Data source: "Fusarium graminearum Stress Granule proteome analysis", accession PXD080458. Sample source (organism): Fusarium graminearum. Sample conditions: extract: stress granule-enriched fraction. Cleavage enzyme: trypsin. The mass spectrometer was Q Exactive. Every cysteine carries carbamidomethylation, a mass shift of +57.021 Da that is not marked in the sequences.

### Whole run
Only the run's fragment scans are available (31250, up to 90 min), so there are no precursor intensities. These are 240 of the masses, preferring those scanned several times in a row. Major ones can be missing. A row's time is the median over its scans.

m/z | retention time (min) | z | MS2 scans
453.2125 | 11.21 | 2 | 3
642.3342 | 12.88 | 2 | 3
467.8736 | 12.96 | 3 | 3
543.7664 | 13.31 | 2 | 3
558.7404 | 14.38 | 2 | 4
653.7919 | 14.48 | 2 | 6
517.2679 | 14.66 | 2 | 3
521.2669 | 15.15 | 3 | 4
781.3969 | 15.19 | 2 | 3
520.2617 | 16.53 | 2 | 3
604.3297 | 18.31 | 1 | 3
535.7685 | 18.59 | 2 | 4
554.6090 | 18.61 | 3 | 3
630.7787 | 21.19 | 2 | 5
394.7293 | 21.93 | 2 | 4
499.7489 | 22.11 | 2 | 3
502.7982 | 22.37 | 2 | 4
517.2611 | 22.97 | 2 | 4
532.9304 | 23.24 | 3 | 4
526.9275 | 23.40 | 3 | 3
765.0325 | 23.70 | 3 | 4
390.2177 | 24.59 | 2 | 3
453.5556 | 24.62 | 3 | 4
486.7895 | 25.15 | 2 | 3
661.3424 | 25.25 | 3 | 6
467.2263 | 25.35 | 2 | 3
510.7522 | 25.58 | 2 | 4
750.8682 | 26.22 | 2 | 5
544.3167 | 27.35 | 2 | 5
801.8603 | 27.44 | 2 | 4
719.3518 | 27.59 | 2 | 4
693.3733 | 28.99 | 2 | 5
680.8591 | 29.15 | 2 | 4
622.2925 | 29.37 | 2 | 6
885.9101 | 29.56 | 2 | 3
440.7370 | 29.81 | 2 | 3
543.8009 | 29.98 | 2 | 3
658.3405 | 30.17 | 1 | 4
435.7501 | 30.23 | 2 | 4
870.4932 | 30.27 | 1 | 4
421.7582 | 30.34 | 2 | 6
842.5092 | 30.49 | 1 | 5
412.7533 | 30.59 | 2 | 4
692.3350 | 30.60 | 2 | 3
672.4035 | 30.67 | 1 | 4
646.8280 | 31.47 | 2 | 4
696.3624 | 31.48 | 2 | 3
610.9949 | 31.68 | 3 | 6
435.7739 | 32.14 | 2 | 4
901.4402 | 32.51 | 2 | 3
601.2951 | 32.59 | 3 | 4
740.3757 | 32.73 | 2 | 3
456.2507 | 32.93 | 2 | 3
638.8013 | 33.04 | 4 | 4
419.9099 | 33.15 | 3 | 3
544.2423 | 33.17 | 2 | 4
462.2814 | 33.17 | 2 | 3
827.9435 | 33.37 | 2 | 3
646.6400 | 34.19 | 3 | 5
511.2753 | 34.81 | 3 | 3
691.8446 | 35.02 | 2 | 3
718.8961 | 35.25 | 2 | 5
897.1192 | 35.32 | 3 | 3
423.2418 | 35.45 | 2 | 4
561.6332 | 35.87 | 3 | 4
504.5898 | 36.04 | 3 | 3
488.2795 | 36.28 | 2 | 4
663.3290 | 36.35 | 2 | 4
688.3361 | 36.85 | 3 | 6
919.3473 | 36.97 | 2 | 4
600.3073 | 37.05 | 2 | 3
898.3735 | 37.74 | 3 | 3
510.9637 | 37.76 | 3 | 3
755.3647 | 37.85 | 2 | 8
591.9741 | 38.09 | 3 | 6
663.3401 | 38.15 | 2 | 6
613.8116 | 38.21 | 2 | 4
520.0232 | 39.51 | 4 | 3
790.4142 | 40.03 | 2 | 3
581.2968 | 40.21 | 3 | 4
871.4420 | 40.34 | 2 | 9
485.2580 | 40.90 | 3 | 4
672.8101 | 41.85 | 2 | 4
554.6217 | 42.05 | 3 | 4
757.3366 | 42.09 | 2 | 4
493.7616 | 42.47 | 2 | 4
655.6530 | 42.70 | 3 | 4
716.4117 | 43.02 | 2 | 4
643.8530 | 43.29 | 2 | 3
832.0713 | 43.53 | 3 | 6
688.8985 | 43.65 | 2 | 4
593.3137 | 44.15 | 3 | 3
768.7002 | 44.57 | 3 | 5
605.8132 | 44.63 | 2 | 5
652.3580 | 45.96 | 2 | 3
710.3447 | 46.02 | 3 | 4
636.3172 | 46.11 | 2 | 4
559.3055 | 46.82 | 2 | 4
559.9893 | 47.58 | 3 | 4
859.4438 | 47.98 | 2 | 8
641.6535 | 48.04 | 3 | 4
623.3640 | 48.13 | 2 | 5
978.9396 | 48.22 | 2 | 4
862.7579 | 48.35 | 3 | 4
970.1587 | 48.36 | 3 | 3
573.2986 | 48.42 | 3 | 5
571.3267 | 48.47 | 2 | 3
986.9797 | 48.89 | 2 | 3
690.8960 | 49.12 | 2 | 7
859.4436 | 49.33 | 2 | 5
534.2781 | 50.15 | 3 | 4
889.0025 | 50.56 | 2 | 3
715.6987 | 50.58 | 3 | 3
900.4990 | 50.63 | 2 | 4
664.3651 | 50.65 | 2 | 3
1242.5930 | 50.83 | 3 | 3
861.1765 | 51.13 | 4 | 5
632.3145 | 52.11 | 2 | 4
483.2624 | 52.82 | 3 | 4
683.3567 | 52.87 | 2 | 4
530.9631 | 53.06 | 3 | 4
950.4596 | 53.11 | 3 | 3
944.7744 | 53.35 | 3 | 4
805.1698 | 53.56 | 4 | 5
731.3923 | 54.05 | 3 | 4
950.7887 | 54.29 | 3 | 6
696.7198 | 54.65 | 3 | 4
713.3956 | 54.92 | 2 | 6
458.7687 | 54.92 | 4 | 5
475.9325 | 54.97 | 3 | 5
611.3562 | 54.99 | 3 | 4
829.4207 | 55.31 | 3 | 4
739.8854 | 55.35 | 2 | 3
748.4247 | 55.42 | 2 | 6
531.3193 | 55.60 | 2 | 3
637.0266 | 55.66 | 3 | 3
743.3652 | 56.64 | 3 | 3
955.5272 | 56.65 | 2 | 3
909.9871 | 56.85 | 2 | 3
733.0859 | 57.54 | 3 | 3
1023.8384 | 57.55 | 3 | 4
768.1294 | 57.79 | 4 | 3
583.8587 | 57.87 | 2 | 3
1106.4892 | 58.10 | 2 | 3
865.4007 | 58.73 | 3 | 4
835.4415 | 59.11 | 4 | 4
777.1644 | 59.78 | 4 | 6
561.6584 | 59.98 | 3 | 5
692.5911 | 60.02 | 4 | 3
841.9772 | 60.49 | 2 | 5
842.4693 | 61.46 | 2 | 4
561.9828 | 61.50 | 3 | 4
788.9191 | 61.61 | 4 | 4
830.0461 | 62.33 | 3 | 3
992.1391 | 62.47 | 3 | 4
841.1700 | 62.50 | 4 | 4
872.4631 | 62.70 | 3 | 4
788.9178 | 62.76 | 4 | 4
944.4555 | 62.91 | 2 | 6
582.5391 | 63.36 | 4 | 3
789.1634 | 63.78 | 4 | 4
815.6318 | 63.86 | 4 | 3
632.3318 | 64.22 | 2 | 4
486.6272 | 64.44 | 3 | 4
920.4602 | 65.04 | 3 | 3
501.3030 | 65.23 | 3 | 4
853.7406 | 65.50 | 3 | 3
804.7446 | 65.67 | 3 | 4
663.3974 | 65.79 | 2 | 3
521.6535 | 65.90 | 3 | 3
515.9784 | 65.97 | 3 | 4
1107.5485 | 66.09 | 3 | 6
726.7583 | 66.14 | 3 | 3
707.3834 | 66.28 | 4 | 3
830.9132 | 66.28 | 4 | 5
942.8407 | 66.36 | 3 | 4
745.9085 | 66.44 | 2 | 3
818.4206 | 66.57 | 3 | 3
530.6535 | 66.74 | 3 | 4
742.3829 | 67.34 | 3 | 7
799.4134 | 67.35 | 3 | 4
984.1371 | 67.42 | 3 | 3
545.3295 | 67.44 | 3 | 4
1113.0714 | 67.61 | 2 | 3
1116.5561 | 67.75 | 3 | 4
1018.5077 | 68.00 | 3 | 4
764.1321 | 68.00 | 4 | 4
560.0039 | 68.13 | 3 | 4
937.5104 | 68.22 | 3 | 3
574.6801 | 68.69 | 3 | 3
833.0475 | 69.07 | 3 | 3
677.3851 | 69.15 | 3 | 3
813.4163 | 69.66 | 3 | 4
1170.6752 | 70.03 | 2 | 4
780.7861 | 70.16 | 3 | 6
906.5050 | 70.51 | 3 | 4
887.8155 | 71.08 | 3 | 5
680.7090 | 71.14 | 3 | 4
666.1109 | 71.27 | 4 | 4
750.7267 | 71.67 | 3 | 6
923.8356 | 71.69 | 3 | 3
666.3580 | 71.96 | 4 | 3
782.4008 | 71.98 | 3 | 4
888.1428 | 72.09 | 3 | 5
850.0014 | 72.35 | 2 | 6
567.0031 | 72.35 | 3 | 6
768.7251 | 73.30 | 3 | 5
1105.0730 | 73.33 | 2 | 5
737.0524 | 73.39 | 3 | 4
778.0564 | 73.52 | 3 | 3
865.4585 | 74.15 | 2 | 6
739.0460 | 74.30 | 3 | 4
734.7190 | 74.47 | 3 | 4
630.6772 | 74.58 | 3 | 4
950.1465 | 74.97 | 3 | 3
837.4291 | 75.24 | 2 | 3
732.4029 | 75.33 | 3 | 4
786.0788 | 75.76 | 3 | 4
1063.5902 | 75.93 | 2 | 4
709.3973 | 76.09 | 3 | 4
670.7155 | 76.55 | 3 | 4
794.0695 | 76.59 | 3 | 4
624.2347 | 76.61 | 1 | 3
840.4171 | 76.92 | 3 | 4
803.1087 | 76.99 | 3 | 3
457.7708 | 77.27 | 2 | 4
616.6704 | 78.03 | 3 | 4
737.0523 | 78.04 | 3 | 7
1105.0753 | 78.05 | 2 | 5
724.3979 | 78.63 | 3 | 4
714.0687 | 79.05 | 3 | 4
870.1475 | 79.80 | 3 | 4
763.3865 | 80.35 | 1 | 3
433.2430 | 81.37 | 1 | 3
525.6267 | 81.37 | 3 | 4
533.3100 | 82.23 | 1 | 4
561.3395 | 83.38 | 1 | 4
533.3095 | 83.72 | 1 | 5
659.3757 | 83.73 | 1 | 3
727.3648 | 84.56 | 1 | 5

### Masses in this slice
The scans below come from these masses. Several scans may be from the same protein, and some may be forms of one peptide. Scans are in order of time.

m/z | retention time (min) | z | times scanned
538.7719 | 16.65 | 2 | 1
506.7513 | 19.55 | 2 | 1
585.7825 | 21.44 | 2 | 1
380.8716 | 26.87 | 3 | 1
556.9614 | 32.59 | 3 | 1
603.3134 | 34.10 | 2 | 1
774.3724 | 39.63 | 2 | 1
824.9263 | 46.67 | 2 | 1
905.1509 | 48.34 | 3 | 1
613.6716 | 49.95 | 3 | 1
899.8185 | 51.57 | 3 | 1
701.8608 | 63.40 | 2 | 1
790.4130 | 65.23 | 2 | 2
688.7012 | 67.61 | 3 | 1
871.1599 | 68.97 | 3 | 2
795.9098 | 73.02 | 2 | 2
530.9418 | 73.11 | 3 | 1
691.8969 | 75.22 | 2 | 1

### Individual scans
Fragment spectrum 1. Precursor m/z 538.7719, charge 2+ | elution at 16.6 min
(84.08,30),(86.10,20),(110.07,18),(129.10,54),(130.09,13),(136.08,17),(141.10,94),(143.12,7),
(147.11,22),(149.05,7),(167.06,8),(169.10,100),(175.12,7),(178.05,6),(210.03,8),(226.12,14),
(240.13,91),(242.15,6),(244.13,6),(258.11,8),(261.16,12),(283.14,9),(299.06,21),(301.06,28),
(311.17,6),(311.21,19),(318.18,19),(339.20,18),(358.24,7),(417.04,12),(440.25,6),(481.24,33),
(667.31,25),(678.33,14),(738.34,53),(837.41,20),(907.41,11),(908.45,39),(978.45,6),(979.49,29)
Top candidate: PAAVAGEYGNK (near certain, 99%)
Protein: Eukaryotic translation initiation factor 3 subunit L (FUG_LOCUS477576, A0A2H3H2F5, Gibberella zeae)
Ion assignments:
84.08 → K-NH3 immonium
129.10 → y1-H2O
130.09 → y1-NH3
136.08 → Y immonium
141.10 → a2
147.11 → y1
169.10 → b2
240.13 → b3
242.15 → int AAV
244.13 → y2-NH3
258.11 → int AGE
261.16 → y2
311.21 → a4
318.18 → y3
339.20 → b4
481.24 → y4
667.31 → y6
738.34 → y7
837.41 → y8
908.45 → y9
979.49 → y10

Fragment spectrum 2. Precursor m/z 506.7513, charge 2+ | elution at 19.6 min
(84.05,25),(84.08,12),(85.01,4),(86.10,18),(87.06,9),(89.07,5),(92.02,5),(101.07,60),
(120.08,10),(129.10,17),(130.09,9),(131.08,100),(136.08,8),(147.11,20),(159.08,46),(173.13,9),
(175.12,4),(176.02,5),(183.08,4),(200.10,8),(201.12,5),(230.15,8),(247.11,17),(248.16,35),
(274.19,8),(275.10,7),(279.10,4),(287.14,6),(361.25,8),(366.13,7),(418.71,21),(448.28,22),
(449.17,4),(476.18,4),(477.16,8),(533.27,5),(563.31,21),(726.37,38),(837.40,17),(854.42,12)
Top candidate: SAQYDSITK (near certain, 99%)
Protein: Eukaryotic translation initiation factor 3 subunit L (FUG_LOCUS477576, A0A2H3H2F5, Gibberella zeae)
Ion assignments:
84.05 → Q-NH3 immonium
84.08 → K-NH3 immonium
86.10 → L/I immonium
101.07 → Q immonium
129.10 → y1-H2O
130.09 → y1-NH3
131.08 → a2
136.08 → Y immonium
147.11 → y1
159.08 → b2
173.13 → int SI-CO
200.10 → int AQ
201.12 → int SI
230.15 → y2-H2O
248.16 → y2
279.10 → int YD
287.14 → b3
361.25 → y3
366.13 → int YDS
418.71 → y7-H2O^2
448.28 → y4
563.31 → y5
726.37 → y6
837.40 → y7-NH3
854.42 → y7

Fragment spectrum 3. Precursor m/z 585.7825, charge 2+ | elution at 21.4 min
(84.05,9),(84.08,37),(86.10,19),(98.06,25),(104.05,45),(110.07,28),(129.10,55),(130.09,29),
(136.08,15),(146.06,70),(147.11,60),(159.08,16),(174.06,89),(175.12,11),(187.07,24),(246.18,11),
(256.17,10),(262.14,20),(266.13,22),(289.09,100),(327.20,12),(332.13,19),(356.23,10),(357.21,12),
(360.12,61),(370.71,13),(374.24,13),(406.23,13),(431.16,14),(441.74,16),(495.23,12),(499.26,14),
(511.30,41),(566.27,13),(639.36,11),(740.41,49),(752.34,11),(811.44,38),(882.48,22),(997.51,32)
Top candidate: (ac)-MDAATQHQVK (near certain, 99%)
Protein: Sulfite reductase [NADPH] subunit beta (FUG_LOCUS477667, A0A2H3HQ11, Gibberella zeae)
Ion assignments:
84.05 → Q-NH3 immonium
84.08 → K-NH3 immonium
104.05 → M immonium
110.07 → H immonium
129.10 → y1-H2O
130.09 → y1-NH3
146.06 → a1
147.11 → y1
159.08 → int DA-CO
174.06 → b1
187.07 → int DA
246.18 → y2
266.13 → int QH
289.09 → b2
332.13 → a3
356.23 → y3-H2O
357.21 → y3-NH3
360.12 → b3
370.71 → y6^2
374.24 → y3
406.23 → y7^2
431.16 → b4
441.74 → y8^2
495.23 → int TQHQ
499.26 → y9^2
511.30 → y4
639.36 → y5
740.41 → y6
811.44 → y7
882.48 → y8
997.51 → y9

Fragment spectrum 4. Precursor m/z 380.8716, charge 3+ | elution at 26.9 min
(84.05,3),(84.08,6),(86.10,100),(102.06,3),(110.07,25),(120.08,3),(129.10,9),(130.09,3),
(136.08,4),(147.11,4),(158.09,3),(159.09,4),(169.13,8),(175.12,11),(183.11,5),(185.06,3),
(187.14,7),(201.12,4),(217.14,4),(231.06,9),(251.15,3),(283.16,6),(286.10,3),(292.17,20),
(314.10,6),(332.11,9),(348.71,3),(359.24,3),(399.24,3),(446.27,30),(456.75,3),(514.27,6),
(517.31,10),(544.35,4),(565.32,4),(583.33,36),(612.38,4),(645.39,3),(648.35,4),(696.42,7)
Top candidate: LDDTIHSALR (near certain, 99%)
Protein: Eukaryotic translation initiation factor 3 subunit L (FUG_LOCUS477576, A0A2H3H2F5, Gibberella zeae)
Ion assignments:
86.10 → L/I immonium
110.07 → H immonium
158.09 → y1-NH3
175.12 → y1
201.12 → a2
231.06 → int DD
251.15 → int IH
283.16 → y5-H2O^2
292.17 → y5^2
314.10 → int DDT-H2O
332.11 → int DDT
348.71 → y6^2
359.24 → y3
399.24 → y7^2
446.27 → y4
456.75 → y8^2
514.27 → y9^2
565.32 → y5-H2O
583.33 → y5
696.42 → y6

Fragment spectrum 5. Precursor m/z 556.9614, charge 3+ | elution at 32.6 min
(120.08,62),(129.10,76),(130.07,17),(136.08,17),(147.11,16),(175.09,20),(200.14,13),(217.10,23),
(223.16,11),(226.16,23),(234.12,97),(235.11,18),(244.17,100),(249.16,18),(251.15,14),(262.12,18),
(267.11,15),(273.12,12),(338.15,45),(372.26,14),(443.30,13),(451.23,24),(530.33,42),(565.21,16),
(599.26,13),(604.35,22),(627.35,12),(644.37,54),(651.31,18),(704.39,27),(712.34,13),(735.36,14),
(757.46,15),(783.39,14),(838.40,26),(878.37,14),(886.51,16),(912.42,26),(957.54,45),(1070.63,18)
Top candidate: NFAEHIAELNSAKPK (near certain, 99%)
Protein: Fumarylacetoacetase-like C-terminal domain-containing protein (FUG_LOCUS244920, A0A4U9ETA0, Gibberella zeae)
Ion assignments:
120.08 → F immonium
129.10 → y1-H2O
147.11 → y1
200.14 → int AK
223.16 → int HI-CO
226.16 → y2-H2O
234.12 → a2
244.17 → y2
251.15 → int HI
262.12 → b2
267.11 → int EH
273.12 → int NSA
338.15 → int AEH
372.26 → y3
443.30 → y4
451.23 → int AEHI
530.33 → y5
599.26 → b5
604.35 → y11^2
627.35 → y6-NH3
644.37 → y6
704.39 → y13^2
712.34 → b6
757.46 → y7
886.51 → y8
912.42 → b8
957.54 → y9
1070.63 → y10

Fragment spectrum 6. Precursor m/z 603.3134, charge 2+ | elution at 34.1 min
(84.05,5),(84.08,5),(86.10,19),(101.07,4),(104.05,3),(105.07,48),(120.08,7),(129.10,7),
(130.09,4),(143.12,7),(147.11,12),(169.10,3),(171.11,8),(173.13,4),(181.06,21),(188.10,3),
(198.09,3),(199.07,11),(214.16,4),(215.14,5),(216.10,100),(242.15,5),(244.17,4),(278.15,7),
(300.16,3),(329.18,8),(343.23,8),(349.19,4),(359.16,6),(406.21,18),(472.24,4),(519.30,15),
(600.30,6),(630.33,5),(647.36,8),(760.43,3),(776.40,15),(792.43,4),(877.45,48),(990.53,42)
Top candidate: SQITEQLGAMK (near certain, 99%)
Protein: Eukaryotic translation initiation factor 3 subunit L (FUG_LOCUS477576, A0A2H3H2F5, Gibberella zeae)
Ion assignments:
84.05 → E-H2O immonium
84.08 → K-NH3 immonium
86.10 → L/I immonium
101.07 → Q immonium
104.05 → M immonium
129.10 → y1-H2O
130.09 → y1-NH3
143.12 → int LG-CO
147.11 → y1
171.11 → int LG
188.10 → a2
198.09 → b2-H2O
199.07 → b2-NH3
214.16 → int QI-CO
215.14 → int IT
216.10 → b2
242.15 → int QI
278.15 → y2
329.18 → b3
349.19 → y3
359.16 → int TEQ
406.21 → y4
472.24 → int QITE
519.30 → y5
630.33 → y6-NH3
647.36 → y6
776.40 → y7
877.45 → y8
990.53 → y9

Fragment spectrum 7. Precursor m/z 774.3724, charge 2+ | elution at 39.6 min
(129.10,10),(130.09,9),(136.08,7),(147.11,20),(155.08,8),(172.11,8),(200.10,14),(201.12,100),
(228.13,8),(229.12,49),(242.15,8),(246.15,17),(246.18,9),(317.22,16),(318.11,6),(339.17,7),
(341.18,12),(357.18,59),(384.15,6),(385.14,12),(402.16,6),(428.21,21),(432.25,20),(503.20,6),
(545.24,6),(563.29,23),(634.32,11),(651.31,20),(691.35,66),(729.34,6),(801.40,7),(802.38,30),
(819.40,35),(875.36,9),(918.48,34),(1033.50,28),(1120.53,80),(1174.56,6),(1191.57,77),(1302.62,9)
Top candidate: DLQASDVQGAMDAVK (near certain, 99%)
Protein: Fumarylacetoacetase-like C-terminal domain-containing protein (FUG_LOCUS244920, A0A4U9ETA0, Gibberella zeae)
Ion assignments:
129.10 → y1-H2O
130.09 → y1-NH3
147.11 → y1
172.11 → int QA-CO
200.10 → int QA
201.12 → a2
228.13 → int VQ
229.12 → b2
242.15 → int LQ
246.18 → y2
317.22 → y3
318.11 → int AMD
339.17 → b3-H2O
357.18 → b3
402.16 → int QASD
428.21 → b4
432.25 → y4
563.29 → y5
634.32 → y6
651.31 → y13-H2O^2
691.35 → y7
729.34 → b7
801.40 → y8-H2O
802.38 → y8-NH3
819.40 → y8
918.48 → y9
1033.50 → y10
1120.53 → y11
1191.57 → y12

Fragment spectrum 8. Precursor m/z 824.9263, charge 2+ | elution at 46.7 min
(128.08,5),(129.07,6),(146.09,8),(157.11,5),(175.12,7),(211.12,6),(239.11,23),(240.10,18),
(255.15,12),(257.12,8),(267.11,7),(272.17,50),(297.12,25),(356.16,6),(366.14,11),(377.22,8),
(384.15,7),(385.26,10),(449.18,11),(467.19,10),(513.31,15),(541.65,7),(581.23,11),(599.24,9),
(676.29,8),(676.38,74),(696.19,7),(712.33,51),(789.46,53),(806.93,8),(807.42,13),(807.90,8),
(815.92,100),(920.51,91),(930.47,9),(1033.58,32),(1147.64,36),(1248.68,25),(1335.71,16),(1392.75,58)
Top candidate: QQGSTNLMIYQIPR (near certain, 99%)
Protein: Fumarylacetoacetase-like C-terminal domain-containing protein (FUG_LOCUS244920, A0A4U9ETA0, Gibberella zeae)
Ion assignments:
157.11 → y1-H2O
175.12 → y1
239.11 → b2-H2O
240.10 → b2-NH3
255.15 → y2-NH3
257.12 → b2
272.17 → y2
297.12 → b3-NH3
384.15 → b4-NH3
385.26 → y3
513.31 → y4
599.24 → b6-NH3
676.38 → y5
712.33 → b7-NH3
789.46 → y6
815.92 → precursor-H2O^2
920.51 → y7
1033.58 → y8
1147.64 → y9
1248.68 → y10
1335.71 → y11
1392.75 → y12

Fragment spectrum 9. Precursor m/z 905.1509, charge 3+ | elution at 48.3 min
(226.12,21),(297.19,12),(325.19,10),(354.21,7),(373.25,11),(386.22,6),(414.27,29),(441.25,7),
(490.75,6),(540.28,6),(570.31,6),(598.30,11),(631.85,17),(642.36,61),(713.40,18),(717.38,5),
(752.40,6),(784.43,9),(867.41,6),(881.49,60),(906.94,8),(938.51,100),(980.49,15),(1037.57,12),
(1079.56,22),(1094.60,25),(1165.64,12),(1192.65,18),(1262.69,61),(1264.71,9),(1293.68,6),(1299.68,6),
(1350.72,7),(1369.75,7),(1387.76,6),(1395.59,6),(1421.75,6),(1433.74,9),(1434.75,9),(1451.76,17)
Top candidate: VM(ox)TLHPGDIVLTGTPAGVGPAAPGDVVR (near certain, 99%)
Protein: Fumarylacetoacetase-like C-terminal domain-containing protein (FUG_LOCUS244920, A0A4U9ETA0, Gibberella zeae)
Ion assignments:
226.12 → int PAG
325.19 → int PAGV
373.25 → y3
441.25 → y9^2
490.75 → b9^2
540.28 → b10^2
570.31 → a5
598.30 → b5
631.85 → y14^2
642.36 → y6
713.40 → y7
717.38 → b14-H2O^2
752.40 → y17-H2O^2
784.43 → y8
867.41 → b8
881.49 → y9
938.51 → y10
980.49 → b9
1037.57 → y11
1079.56 → b10
1094.60 → y12
1165.64 → y13
1192.65 → b11
1262.69 → y14
1293.68 → b12
1350.72 → b13
1387.76 → b14-CH4SO
1433.74 → b14-H2O
1434.75 → b14-H2O isotope
1451.76 → b14

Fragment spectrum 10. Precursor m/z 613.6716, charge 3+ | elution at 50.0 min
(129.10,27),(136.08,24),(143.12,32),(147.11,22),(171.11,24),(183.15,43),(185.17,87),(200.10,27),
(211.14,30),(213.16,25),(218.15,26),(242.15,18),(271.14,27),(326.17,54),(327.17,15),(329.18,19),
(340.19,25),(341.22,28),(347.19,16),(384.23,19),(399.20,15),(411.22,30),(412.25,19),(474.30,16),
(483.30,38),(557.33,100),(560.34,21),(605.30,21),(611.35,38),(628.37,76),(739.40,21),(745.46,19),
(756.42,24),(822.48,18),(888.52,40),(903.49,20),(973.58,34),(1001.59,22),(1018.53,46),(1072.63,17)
Top candidate: LVQAAQPLDFQAPLEAK (near certain, 99%)
Protein: Eukaryotic translation initiation factor 3 subunit L (FUG_LOCUS477576, A0A2H3H2F5, Gibberella zeae)
Ion assignments:
129.10 → y1-H2O
147.11 → y1
183.15 → int PL-CO
185.17 → a2
200.10 → int QA
211.14 → int PL
213.16 → b2
218.15 → y2
271.14 → int QAA
326.17 → int PLD
329.18 → y3-H2O
340.19 → int PLE
341.22 → b3
347.19 → y3
399.20 → int QAAQ
411.22 → int APLE
412.25 → b4
557.33 → y5
611.35 → b6
628.37 → y6
739.40 → y7-NH3
903.49 → y8
1018.53 → y9

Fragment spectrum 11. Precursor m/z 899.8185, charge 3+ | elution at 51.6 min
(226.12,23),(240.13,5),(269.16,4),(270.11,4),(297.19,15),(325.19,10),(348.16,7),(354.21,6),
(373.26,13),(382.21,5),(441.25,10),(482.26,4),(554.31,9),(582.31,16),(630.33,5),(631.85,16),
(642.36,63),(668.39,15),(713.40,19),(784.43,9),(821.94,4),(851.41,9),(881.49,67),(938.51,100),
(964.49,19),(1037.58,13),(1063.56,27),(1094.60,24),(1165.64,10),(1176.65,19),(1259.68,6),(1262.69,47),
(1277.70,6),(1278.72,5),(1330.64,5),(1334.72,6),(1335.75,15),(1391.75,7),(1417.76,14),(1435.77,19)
Against scan 9, the neutral mass is about 16.00 Da lighter. Shared peaks include scan 9's y9, y9^2, y10, y11, y12, y13, y14 and y14^2. Shifted by that mass: that scan's b5 to 582.31, b8 to 851.41, b9 to 964.49, b10 to 1063.56, b11 to 1176.65.
Top candidate: VMTLHPGDIVLTGTPAGVGPAAPGDVVR (near certain, 99%)
Protein: Fumarylacetoacetase-like C-terminal domain-containing protein (FUG_LOCUS244920, A0A4U9ETA0, Gibberella zeae)
Ion assignments:
226.12 → int PAG
240.13 → int PAA
270.11 → int PGD
325.19 → int PAGV
373.26 → y3
382.21 → int PAGVG
441.25 → y9^2
482.26 → int PGDIV
554.31 → a5
582.31 → b5
631.85 → y14^2
642.36 → y6
713.40 → y7
784.43 → y8
821.94 → b17-H2O^2
851.41 → b8
881.49 → y9
938.51 → y10
964.49 → b9
1037.58 → y11
1063.56 → b10
1094.60 → y12
1165.64 → y13
1176.65 → b11
1259.68 → b12-H2O
1262.69 → y14
1277.70 → b12
1334.72 → b13
1417.76 → b14-H2O
1435.77 → b14

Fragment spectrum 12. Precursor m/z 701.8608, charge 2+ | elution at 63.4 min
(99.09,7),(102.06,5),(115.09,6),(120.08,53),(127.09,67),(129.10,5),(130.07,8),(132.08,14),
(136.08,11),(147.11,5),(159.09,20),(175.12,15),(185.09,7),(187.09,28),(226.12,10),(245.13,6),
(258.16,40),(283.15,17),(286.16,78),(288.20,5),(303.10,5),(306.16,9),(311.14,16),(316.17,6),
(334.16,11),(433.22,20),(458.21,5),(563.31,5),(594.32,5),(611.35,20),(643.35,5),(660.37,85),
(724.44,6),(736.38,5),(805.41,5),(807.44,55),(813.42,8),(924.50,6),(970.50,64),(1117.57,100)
Top candidate: VWFYFPSISTR (near certain, 99%)
Protein: Small nuclear ribonucleoprotein Prp3 C-terminal domain-containing protein (FUG_LOCUS397480, A0A2H3H2K9, Gibberella zeae)
Ion assignments:
120.08 → F immonium
136.08 → Y immonium
159.09 → W immonium
175.12 → y1
185.09 → int PS
245.13 → int FP
258.16 → a2
283.15 → int FY-CO
286.16 → b2
311.14 → int FY
334.16 → int WF
433.22 → b3
458.21 → int FYF
563.31 → y5
643.35 → y6-NH3
660.37 → y6
807.44 → y7
970.50 → y8
1117.57 → y9

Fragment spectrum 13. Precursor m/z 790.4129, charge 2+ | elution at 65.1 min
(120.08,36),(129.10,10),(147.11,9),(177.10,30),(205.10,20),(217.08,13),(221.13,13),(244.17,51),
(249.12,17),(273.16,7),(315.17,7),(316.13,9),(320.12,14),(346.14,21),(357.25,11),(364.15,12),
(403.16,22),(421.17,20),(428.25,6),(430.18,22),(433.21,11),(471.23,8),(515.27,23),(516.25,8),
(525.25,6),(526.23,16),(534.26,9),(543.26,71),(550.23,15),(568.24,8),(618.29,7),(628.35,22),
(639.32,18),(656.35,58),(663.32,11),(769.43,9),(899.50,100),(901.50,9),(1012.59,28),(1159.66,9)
Top candidate: GFDTFLPMSNIIPK (near certain, 99%)
Protein: Fumarylacetoacetase-like C-terminal domain-containing protein (FUG_LOCUS244920, A0A4U9ETA0, Gibberella zeae)
Ion assignments:
120.08 → F immonium
129.10 → y1-H2O
147.11 → y1
177.10 → a2
205.10 → b2
217.08 → int DT
221.13 → int TF-CO
244.17 → y2
249.12 → int TF
315.17 → int SNI
316.13 → int PMS
320.12 → b3
346.14 → int FDT-H2O
357.25 → y3
364.15 → int FDT
403.16 → b4-H2O
421.17 → b4
428.25 → int SNII
430.18 → int PMSN
543.26 → int PMSNI
550.23 → b5-H2O
568.24 → b5
656.35 → int PMSNII
663.32 → b6-H2O
899.50 → y8
1012.59 → y9
1159.66 → y10

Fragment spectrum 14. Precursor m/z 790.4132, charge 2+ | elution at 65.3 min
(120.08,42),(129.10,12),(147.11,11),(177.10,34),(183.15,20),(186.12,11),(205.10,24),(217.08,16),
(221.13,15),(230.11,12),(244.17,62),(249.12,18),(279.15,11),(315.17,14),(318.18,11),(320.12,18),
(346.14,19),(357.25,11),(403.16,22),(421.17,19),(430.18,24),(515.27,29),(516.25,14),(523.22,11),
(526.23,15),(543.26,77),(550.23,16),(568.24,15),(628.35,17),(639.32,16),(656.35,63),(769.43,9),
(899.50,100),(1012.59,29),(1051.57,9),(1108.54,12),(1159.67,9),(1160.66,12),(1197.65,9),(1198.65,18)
Same precursor as scan 13 and at about the same time. Recurring here: scan 13's b4, b5, y1, y2, y3, y8, y9 and y10.
Top candidate: GFDTFLPMSNIIPK (near certain, 99%)
Protein: Fumarylacetoacetase-like C-terminal domain-containing protein (FUG_LOCUS244920, A0A4U9ETA0, Gibberella zeae)
Ion assignments:
120.08 → F immonium
129.10 → y1-H2O
147.11 → y1
177.10 → a2
205.10 → b2
217.08 → int DT
221.13 → int TF-CO
244.17 → y2
249.12 → int TF
315.17 → int SNI
320.12 → b3
357.25 → y3
403.16 → b4-H2O
421.17 → b4
430.18 → int PMSN
543.26 → int PMSNI
550.23 → b5-H2O
568.24 → b5
656.35 → int PMSNII
899.50 → y8
1012.59 → y9
1159.67 → y10

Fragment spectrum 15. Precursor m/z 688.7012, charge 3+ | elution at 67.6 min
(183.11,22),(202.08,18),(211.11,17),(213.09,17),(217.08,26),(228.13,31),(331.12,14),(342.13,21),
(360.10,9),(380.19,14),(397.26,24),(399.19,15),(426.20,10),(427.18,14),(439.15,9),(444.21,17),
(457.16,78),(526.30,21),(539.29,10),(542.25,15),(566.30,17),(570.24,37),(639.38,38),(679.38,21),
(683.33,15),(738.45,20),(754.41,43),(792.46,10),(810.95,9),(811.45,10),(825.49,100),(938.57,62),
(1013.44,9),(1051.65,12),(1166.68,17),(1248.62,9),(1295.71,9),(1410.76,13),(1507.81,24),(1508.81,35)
Top candidate: LNSELPDEDILSVIEHIK (near certain, 99%)
Protein: Small nuclear ribonucleoprotein Prp3 C-terminal domain-containing protein (FUG_LOCUS397480, A0A2H3H2K9, Gibberella zeae)
Ion assignments:
202.08 → int NS
211.11 → b2-NH3
213.09 → int PD
217.08 → int SE
228.13 → b2
331.12 → int NSE
342.13 → int PDE
360.10 → int DED
380.19 → int IEH
397.26 → y3
426.20 → b4-H2O
427.18 → b4-NH3
444.21 → b4
457.16 → int PDED
526.30 → y4
539.29 → b5-H2O
570.24 → int PDEDI
639.38 → y5
683.33 → int PDEDIL
738.45 → y6
754.41 → y13^2
810.95 → y14^2
811.45 → y14^2 isotope
825.49 → y7
938.57 → y8
1013.44 → b9
1051.65 → y9
1166.68 → y10
1295.71 → y11
1410.76 → y12
1507.81 → y13
1508.81 → y13 isotope

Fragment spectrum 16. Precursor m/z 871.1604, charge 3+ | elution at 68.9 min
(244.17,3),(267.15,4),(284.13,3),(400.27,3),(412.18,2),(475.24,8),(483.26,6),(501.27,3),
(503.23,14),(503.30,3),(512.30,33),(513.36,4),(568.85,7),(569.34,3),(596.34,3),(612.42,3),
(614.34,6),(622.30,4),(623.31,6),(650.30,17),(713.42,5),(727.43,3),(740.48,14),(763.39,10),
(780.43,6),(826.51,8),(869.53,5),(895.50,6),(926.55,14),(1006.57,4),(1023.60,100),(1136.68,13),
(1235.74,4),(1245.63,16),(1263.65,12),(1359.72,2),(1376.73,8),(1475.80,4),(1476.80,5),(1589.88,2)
Top candidate: (pyro)-QPFFFLKPTSSIVLPGEGAVLRPK (near certain, 99%)
Protein: Fumarylacetoacetase-like C-terminal domain-containing protein (FUG_LOCUS244920, A0A4U9ETA0, Gibberella zeae)
Ion assignments:
244.17 → y2
284.13 → int PGE
400.27 → y3
412.18 → int PGEGA
475.24 → a4
503.23 → b4
503.30 → y10-H2O^2
512.30 → y10^2
513.36 → y4
568.85 → y11^2
612.42 → y5
622.30 → a5
623.31 → b11-H2O^2
650.30 → b5
740.48 → y7
763.39 → b6
869.53 → y8
926.55 → y9
1006.57 → y10-NH3
1023.60 → y10
1136.68 → y11
1235.74 → y12
1245.63 → b11-H2O
1263.65 → b11
1359.72 → b12-NH3
1376.73 → b12
1475.80 → b13
1476.80 → b13 isotope

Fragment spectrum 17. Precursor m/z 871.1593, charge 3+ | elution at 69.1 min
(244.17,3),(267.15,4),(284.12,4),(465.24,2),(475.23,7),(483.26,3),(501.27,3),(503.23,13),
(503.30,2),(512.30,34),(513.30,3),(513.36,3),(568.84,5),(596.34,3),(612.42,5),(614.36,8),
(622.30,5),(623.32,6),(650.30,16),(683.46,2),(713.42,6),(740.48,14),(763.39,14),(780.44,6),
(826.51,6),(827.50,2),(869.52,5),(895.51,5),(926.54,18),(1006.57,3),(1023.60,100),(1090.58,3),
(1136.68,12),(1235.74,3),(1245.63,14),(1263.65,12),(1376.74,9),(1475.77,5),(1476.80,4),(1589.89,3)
Same precursor as scan 16 and at about the same time. Shared peaks include scan 16's y7, y8, y9, y10, y10^2, y11, y11^2 and y12.
Top candidate: (pyro)-QPFFFLKPTSSIVLPGEGAVLRPK (near certain, 99%)
Protein: Fumarylacetoacetase-like C-terminal domain-containing protein (FUG_LOCUS244920, A0A4U9ETA0, Gibberella zeae)
Ion assignments:
244.17 → y2
284.12 → int PGE
475.23 → a4
503.23 → b4
503.30 → y10-H2O^2
512.30 → y10^2
513.36 → y4
568.84 → y11^2
612.42 → y5
622.30 → a5
623.32 → b11-H2O^2
650.30 → b5
683.46 → y6
740.48 → y7
763.39 → b6
869.52 → y8
926.54 → y9
1006.57 → y10-NH3
1023.60 → y10
1136.68 → y11
1235.74 → y12
1245.63 → b11-H2O
1263.65 → b11
1376.74 → b12

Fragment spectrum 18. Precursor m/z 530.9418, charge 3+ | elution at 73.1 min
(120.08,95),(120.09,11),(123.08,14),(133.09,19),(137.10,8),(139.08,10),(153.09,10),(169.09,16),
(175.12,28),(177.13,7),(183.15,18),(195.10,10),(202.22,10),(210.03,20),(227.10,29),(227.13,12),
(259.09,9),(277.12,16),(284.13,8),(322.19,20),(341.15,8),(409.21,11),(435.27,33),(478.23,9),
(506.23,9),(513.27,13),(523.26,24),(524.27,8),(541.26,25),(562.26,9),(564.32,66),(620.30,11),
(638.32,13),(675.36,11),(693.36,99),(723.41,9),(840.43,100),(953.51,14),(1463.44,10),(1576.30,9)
Top candidate: GGPESLPIFEELFR (near certain, 99%)
Protein: Eukaryotic translation initiation factor 3 subunit L (FUG_LOCUS477576, A0A2H3H2F5, Gibberella zeae)
Ion assignments:
120.08 → F immonium
175.12 → y1
227.10 → int PE
259.09 → int EE
277.12 → int FE
284.13 → int GPE
322.19 → y2
341.15 → b4
435.27 → y3
513.27 → a6
523.26 → b6-H2O
524.27 → int PESLP
541.26 → b6
564.32 → y4
620.30 → b7-H2O
638.32 → b7
693.36 → y5
840.43 → y6
953.51 → y7

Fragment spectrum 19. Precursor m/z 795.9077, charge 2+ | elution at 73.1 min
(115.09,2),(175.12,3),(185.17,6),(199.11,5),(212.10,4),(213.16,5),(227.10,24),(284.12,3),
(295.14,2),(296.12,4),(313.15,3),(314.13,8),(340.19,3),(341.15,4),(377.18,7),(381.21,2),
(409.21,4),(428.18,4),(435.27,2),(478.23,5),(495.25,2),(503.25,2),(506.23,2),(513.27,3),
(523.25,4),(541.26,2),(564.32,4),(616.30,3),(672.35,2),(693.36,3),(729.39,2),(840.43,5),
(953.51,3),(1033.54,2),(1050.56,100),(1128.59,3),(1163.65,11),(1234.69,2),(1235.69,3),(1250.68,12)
The same neutral mass as scan 18, in a different charge state and at about the same time. The peaks in common include scan 18's b4, b6, y1, y3, y4, y5, y6 and y7.
Top candidate: GGPESLPIFEELFR (very likely, 90%)
Protein: Eukaryotic translation initiation factor 3 subunit L (FUG_LOCUS477576, A0A2H3H2F5, Gibberella zeae)
Ion assignments:
175.12 → y1
199.11 → int PE-CO
212.10 → b3
227.10 → int PE
284.12 → int GPE
296.12 → int PES-H2O
313.15 → a4
314.13 → int PES
341.15 → b4
428.18 → b5
435.27 → y3
513.27 → a6
523.25 → b6-H2O
541.26 → b6
564.32 → y4
616.30 → int PIFEE
693.36 → y5
729.39 → int PIFEEL
840.43 → y6
953.51 → y7
1033.54 → y8-NH3
1050.56 → y8
1163.65 → y9
1250.68 → y10

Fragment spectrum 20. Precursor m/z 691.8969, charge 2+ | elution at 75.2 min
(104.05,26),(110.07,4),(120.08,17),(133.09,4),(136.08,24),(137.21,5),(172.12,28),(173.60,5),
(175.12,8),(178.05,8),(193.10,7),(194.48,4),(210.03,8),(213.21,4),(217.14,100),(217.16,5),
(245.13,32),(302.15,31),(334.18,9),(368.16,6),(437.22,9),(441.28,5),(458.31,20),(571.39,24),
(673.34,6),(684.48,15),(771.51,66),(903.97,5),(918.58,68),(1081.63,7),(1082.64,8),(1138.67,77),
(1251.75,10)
Top candidate: MLGYFSIIGLLR (near certain, 99%)
Protein: Eukaryotic translation initiation factor 3 subunit L (FUG_LOCUS477576, A0A2H3H2F5, Gibberella zeae)
Ion assignments:
104.05 → M immonium
120.08 → F immonium
136.08 → Y immonium
175.12 → y1
217.14 → a2
245.13 → b2
302.15 → b3
334.18 → int LGY
368.16 → int GYF
458.31 → y4
571.39 → y5
684.48 → y6
771.51 → y7
918.58 → y8
1138.67 → y10
1251.75 → y11

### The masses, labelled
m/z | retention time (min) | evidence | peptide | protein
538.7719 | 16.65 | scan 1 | PAAVAGEYGNK | Eukaryotic translation initiation factor 3 subunit L (A0A2H3H2F5)
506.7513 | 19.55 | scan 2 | SAQYDSITK | Eukaryotic translation initiation factor 3 subunit L (A0A2H3H2F5)
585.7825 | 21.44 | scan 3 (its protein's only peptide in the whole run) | (ac)-MDAATQHQVK | Sulfite reductase [NADPH] subunit beta (A0A2H3HQ11) (rests on one peptide)
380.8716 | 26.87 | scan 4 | LDDTIHSALR | Eukaryotic translation initiation factor 3 subunit L (A0A2H3H2F5)
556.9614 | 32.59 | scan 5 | NFAEHIAELNSAKPK | Fumarylacetoacetase-like C-terminal domain-containing protein (A0A4U9ETA0)
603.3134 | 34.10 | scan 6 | SQITEQLGAMK | Eukaryotic translation initiation factor 3 subunit L (A0A2H3H2F5)
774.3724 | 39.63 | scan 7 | DLQASDVQGAMDAVK | Fumarylacetoacetase-like C-terminal domain-containing protein (A0A4U9ETA0)
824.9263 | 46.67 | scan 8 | QQGSTNLMIYQIPR | Fumarylacetoacetase-like C-terminal domain-containing protein (A0A4U9ETA0)
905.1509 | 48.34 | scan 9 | VM(ox)TLHPGDIVLTGTPAGVGPAAPGDVVR | Fumarylacetoacetase-like C-terminal domain-containing protein (A0A4U9ETA0)
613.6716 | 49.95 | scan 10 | LVQAAQPLDFQAPLEAK | Eukaryotic translation initiation factor 3 subunit L (A0A2H3H2F5)
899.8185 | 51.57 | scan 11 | VMTLHPGDIVLTGTPAGVGPAAPGDVVR | Fumarylacetoacetase-like C-terminal domain-containing protein (A0A4U9ETA0)
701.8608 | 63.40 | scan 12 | VWFYFPSISTR | Small nuclear ribonucleoprotein Prp3 C-terminal domain-containing protein (A0A2H3H2K9)
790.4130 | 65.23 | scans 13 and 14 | GFDTFLPMSNIIPK | Fumarylacetoacetase-like C-terminal domain-containing protein (A0A4U9ETA0)
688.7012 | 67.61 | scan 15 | LNSELPDEDILSVIEHIK | Small nuclear ribonucleoprotein Prp3 C-terminal domain-containing protein (A0A2H3H2K9)
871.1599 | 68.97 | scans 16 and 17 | (pyro)-QPFFFLKPTSSIVLPGEGAVLRPK | Fumarylacetoacetase-like C-terminal domain-containing protein (A0A4U9ETA0)
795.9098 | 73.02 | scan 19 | GGPESLPIFEELFR | Eukaryotic translation initiation factor 3 subunit L (A0A2H3H2F5)
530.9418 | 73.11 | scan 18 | GGPESLPIFEELFR | Eukaryotic translation initiation factor 3 subunit L (A0A2H3H2F5)
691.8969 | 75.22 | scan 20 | MLGYFSIIGLLR | Eukaryotic translation initiation factor 3 subunit L (A0A2H3H2F5)

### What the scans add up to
- Scans 1, 2, 4, 6, 10, 18, 19 and 20: 7 peptides of Eukaryotic translation initiation factor 3 subunit L (FUG_LOCUS477576, A0A2H3H2F5, Gibberella zeae). These scans cover residues 60-76, 164-174, 179-189, 194-205, 278-286, 306-315 and 328-341 of its 476 residues.
- Scans 5, 7, 8, 9, 11, 13, 14, 16 and 17: 6 peptides of Fumarylacetoacetase-like C-terminal domain-containing protein (FUG_LOCUS244920, A0A4U9ETA0, Gibberella zeae). These scans cover residues 31-69, 89-103, 132-145, 166-179 and 187-214 of its 245 residues.
- Scans 12 and 15: 2 peptides of Small nuclear ribonucleoprotein Prp3 C-terminal domain-containing protein (FUG_LOCUS397480, A0A2H3H2K9, Gibberella zeae). These scans cover residues 126-143 and 171-181 of its 297 residues.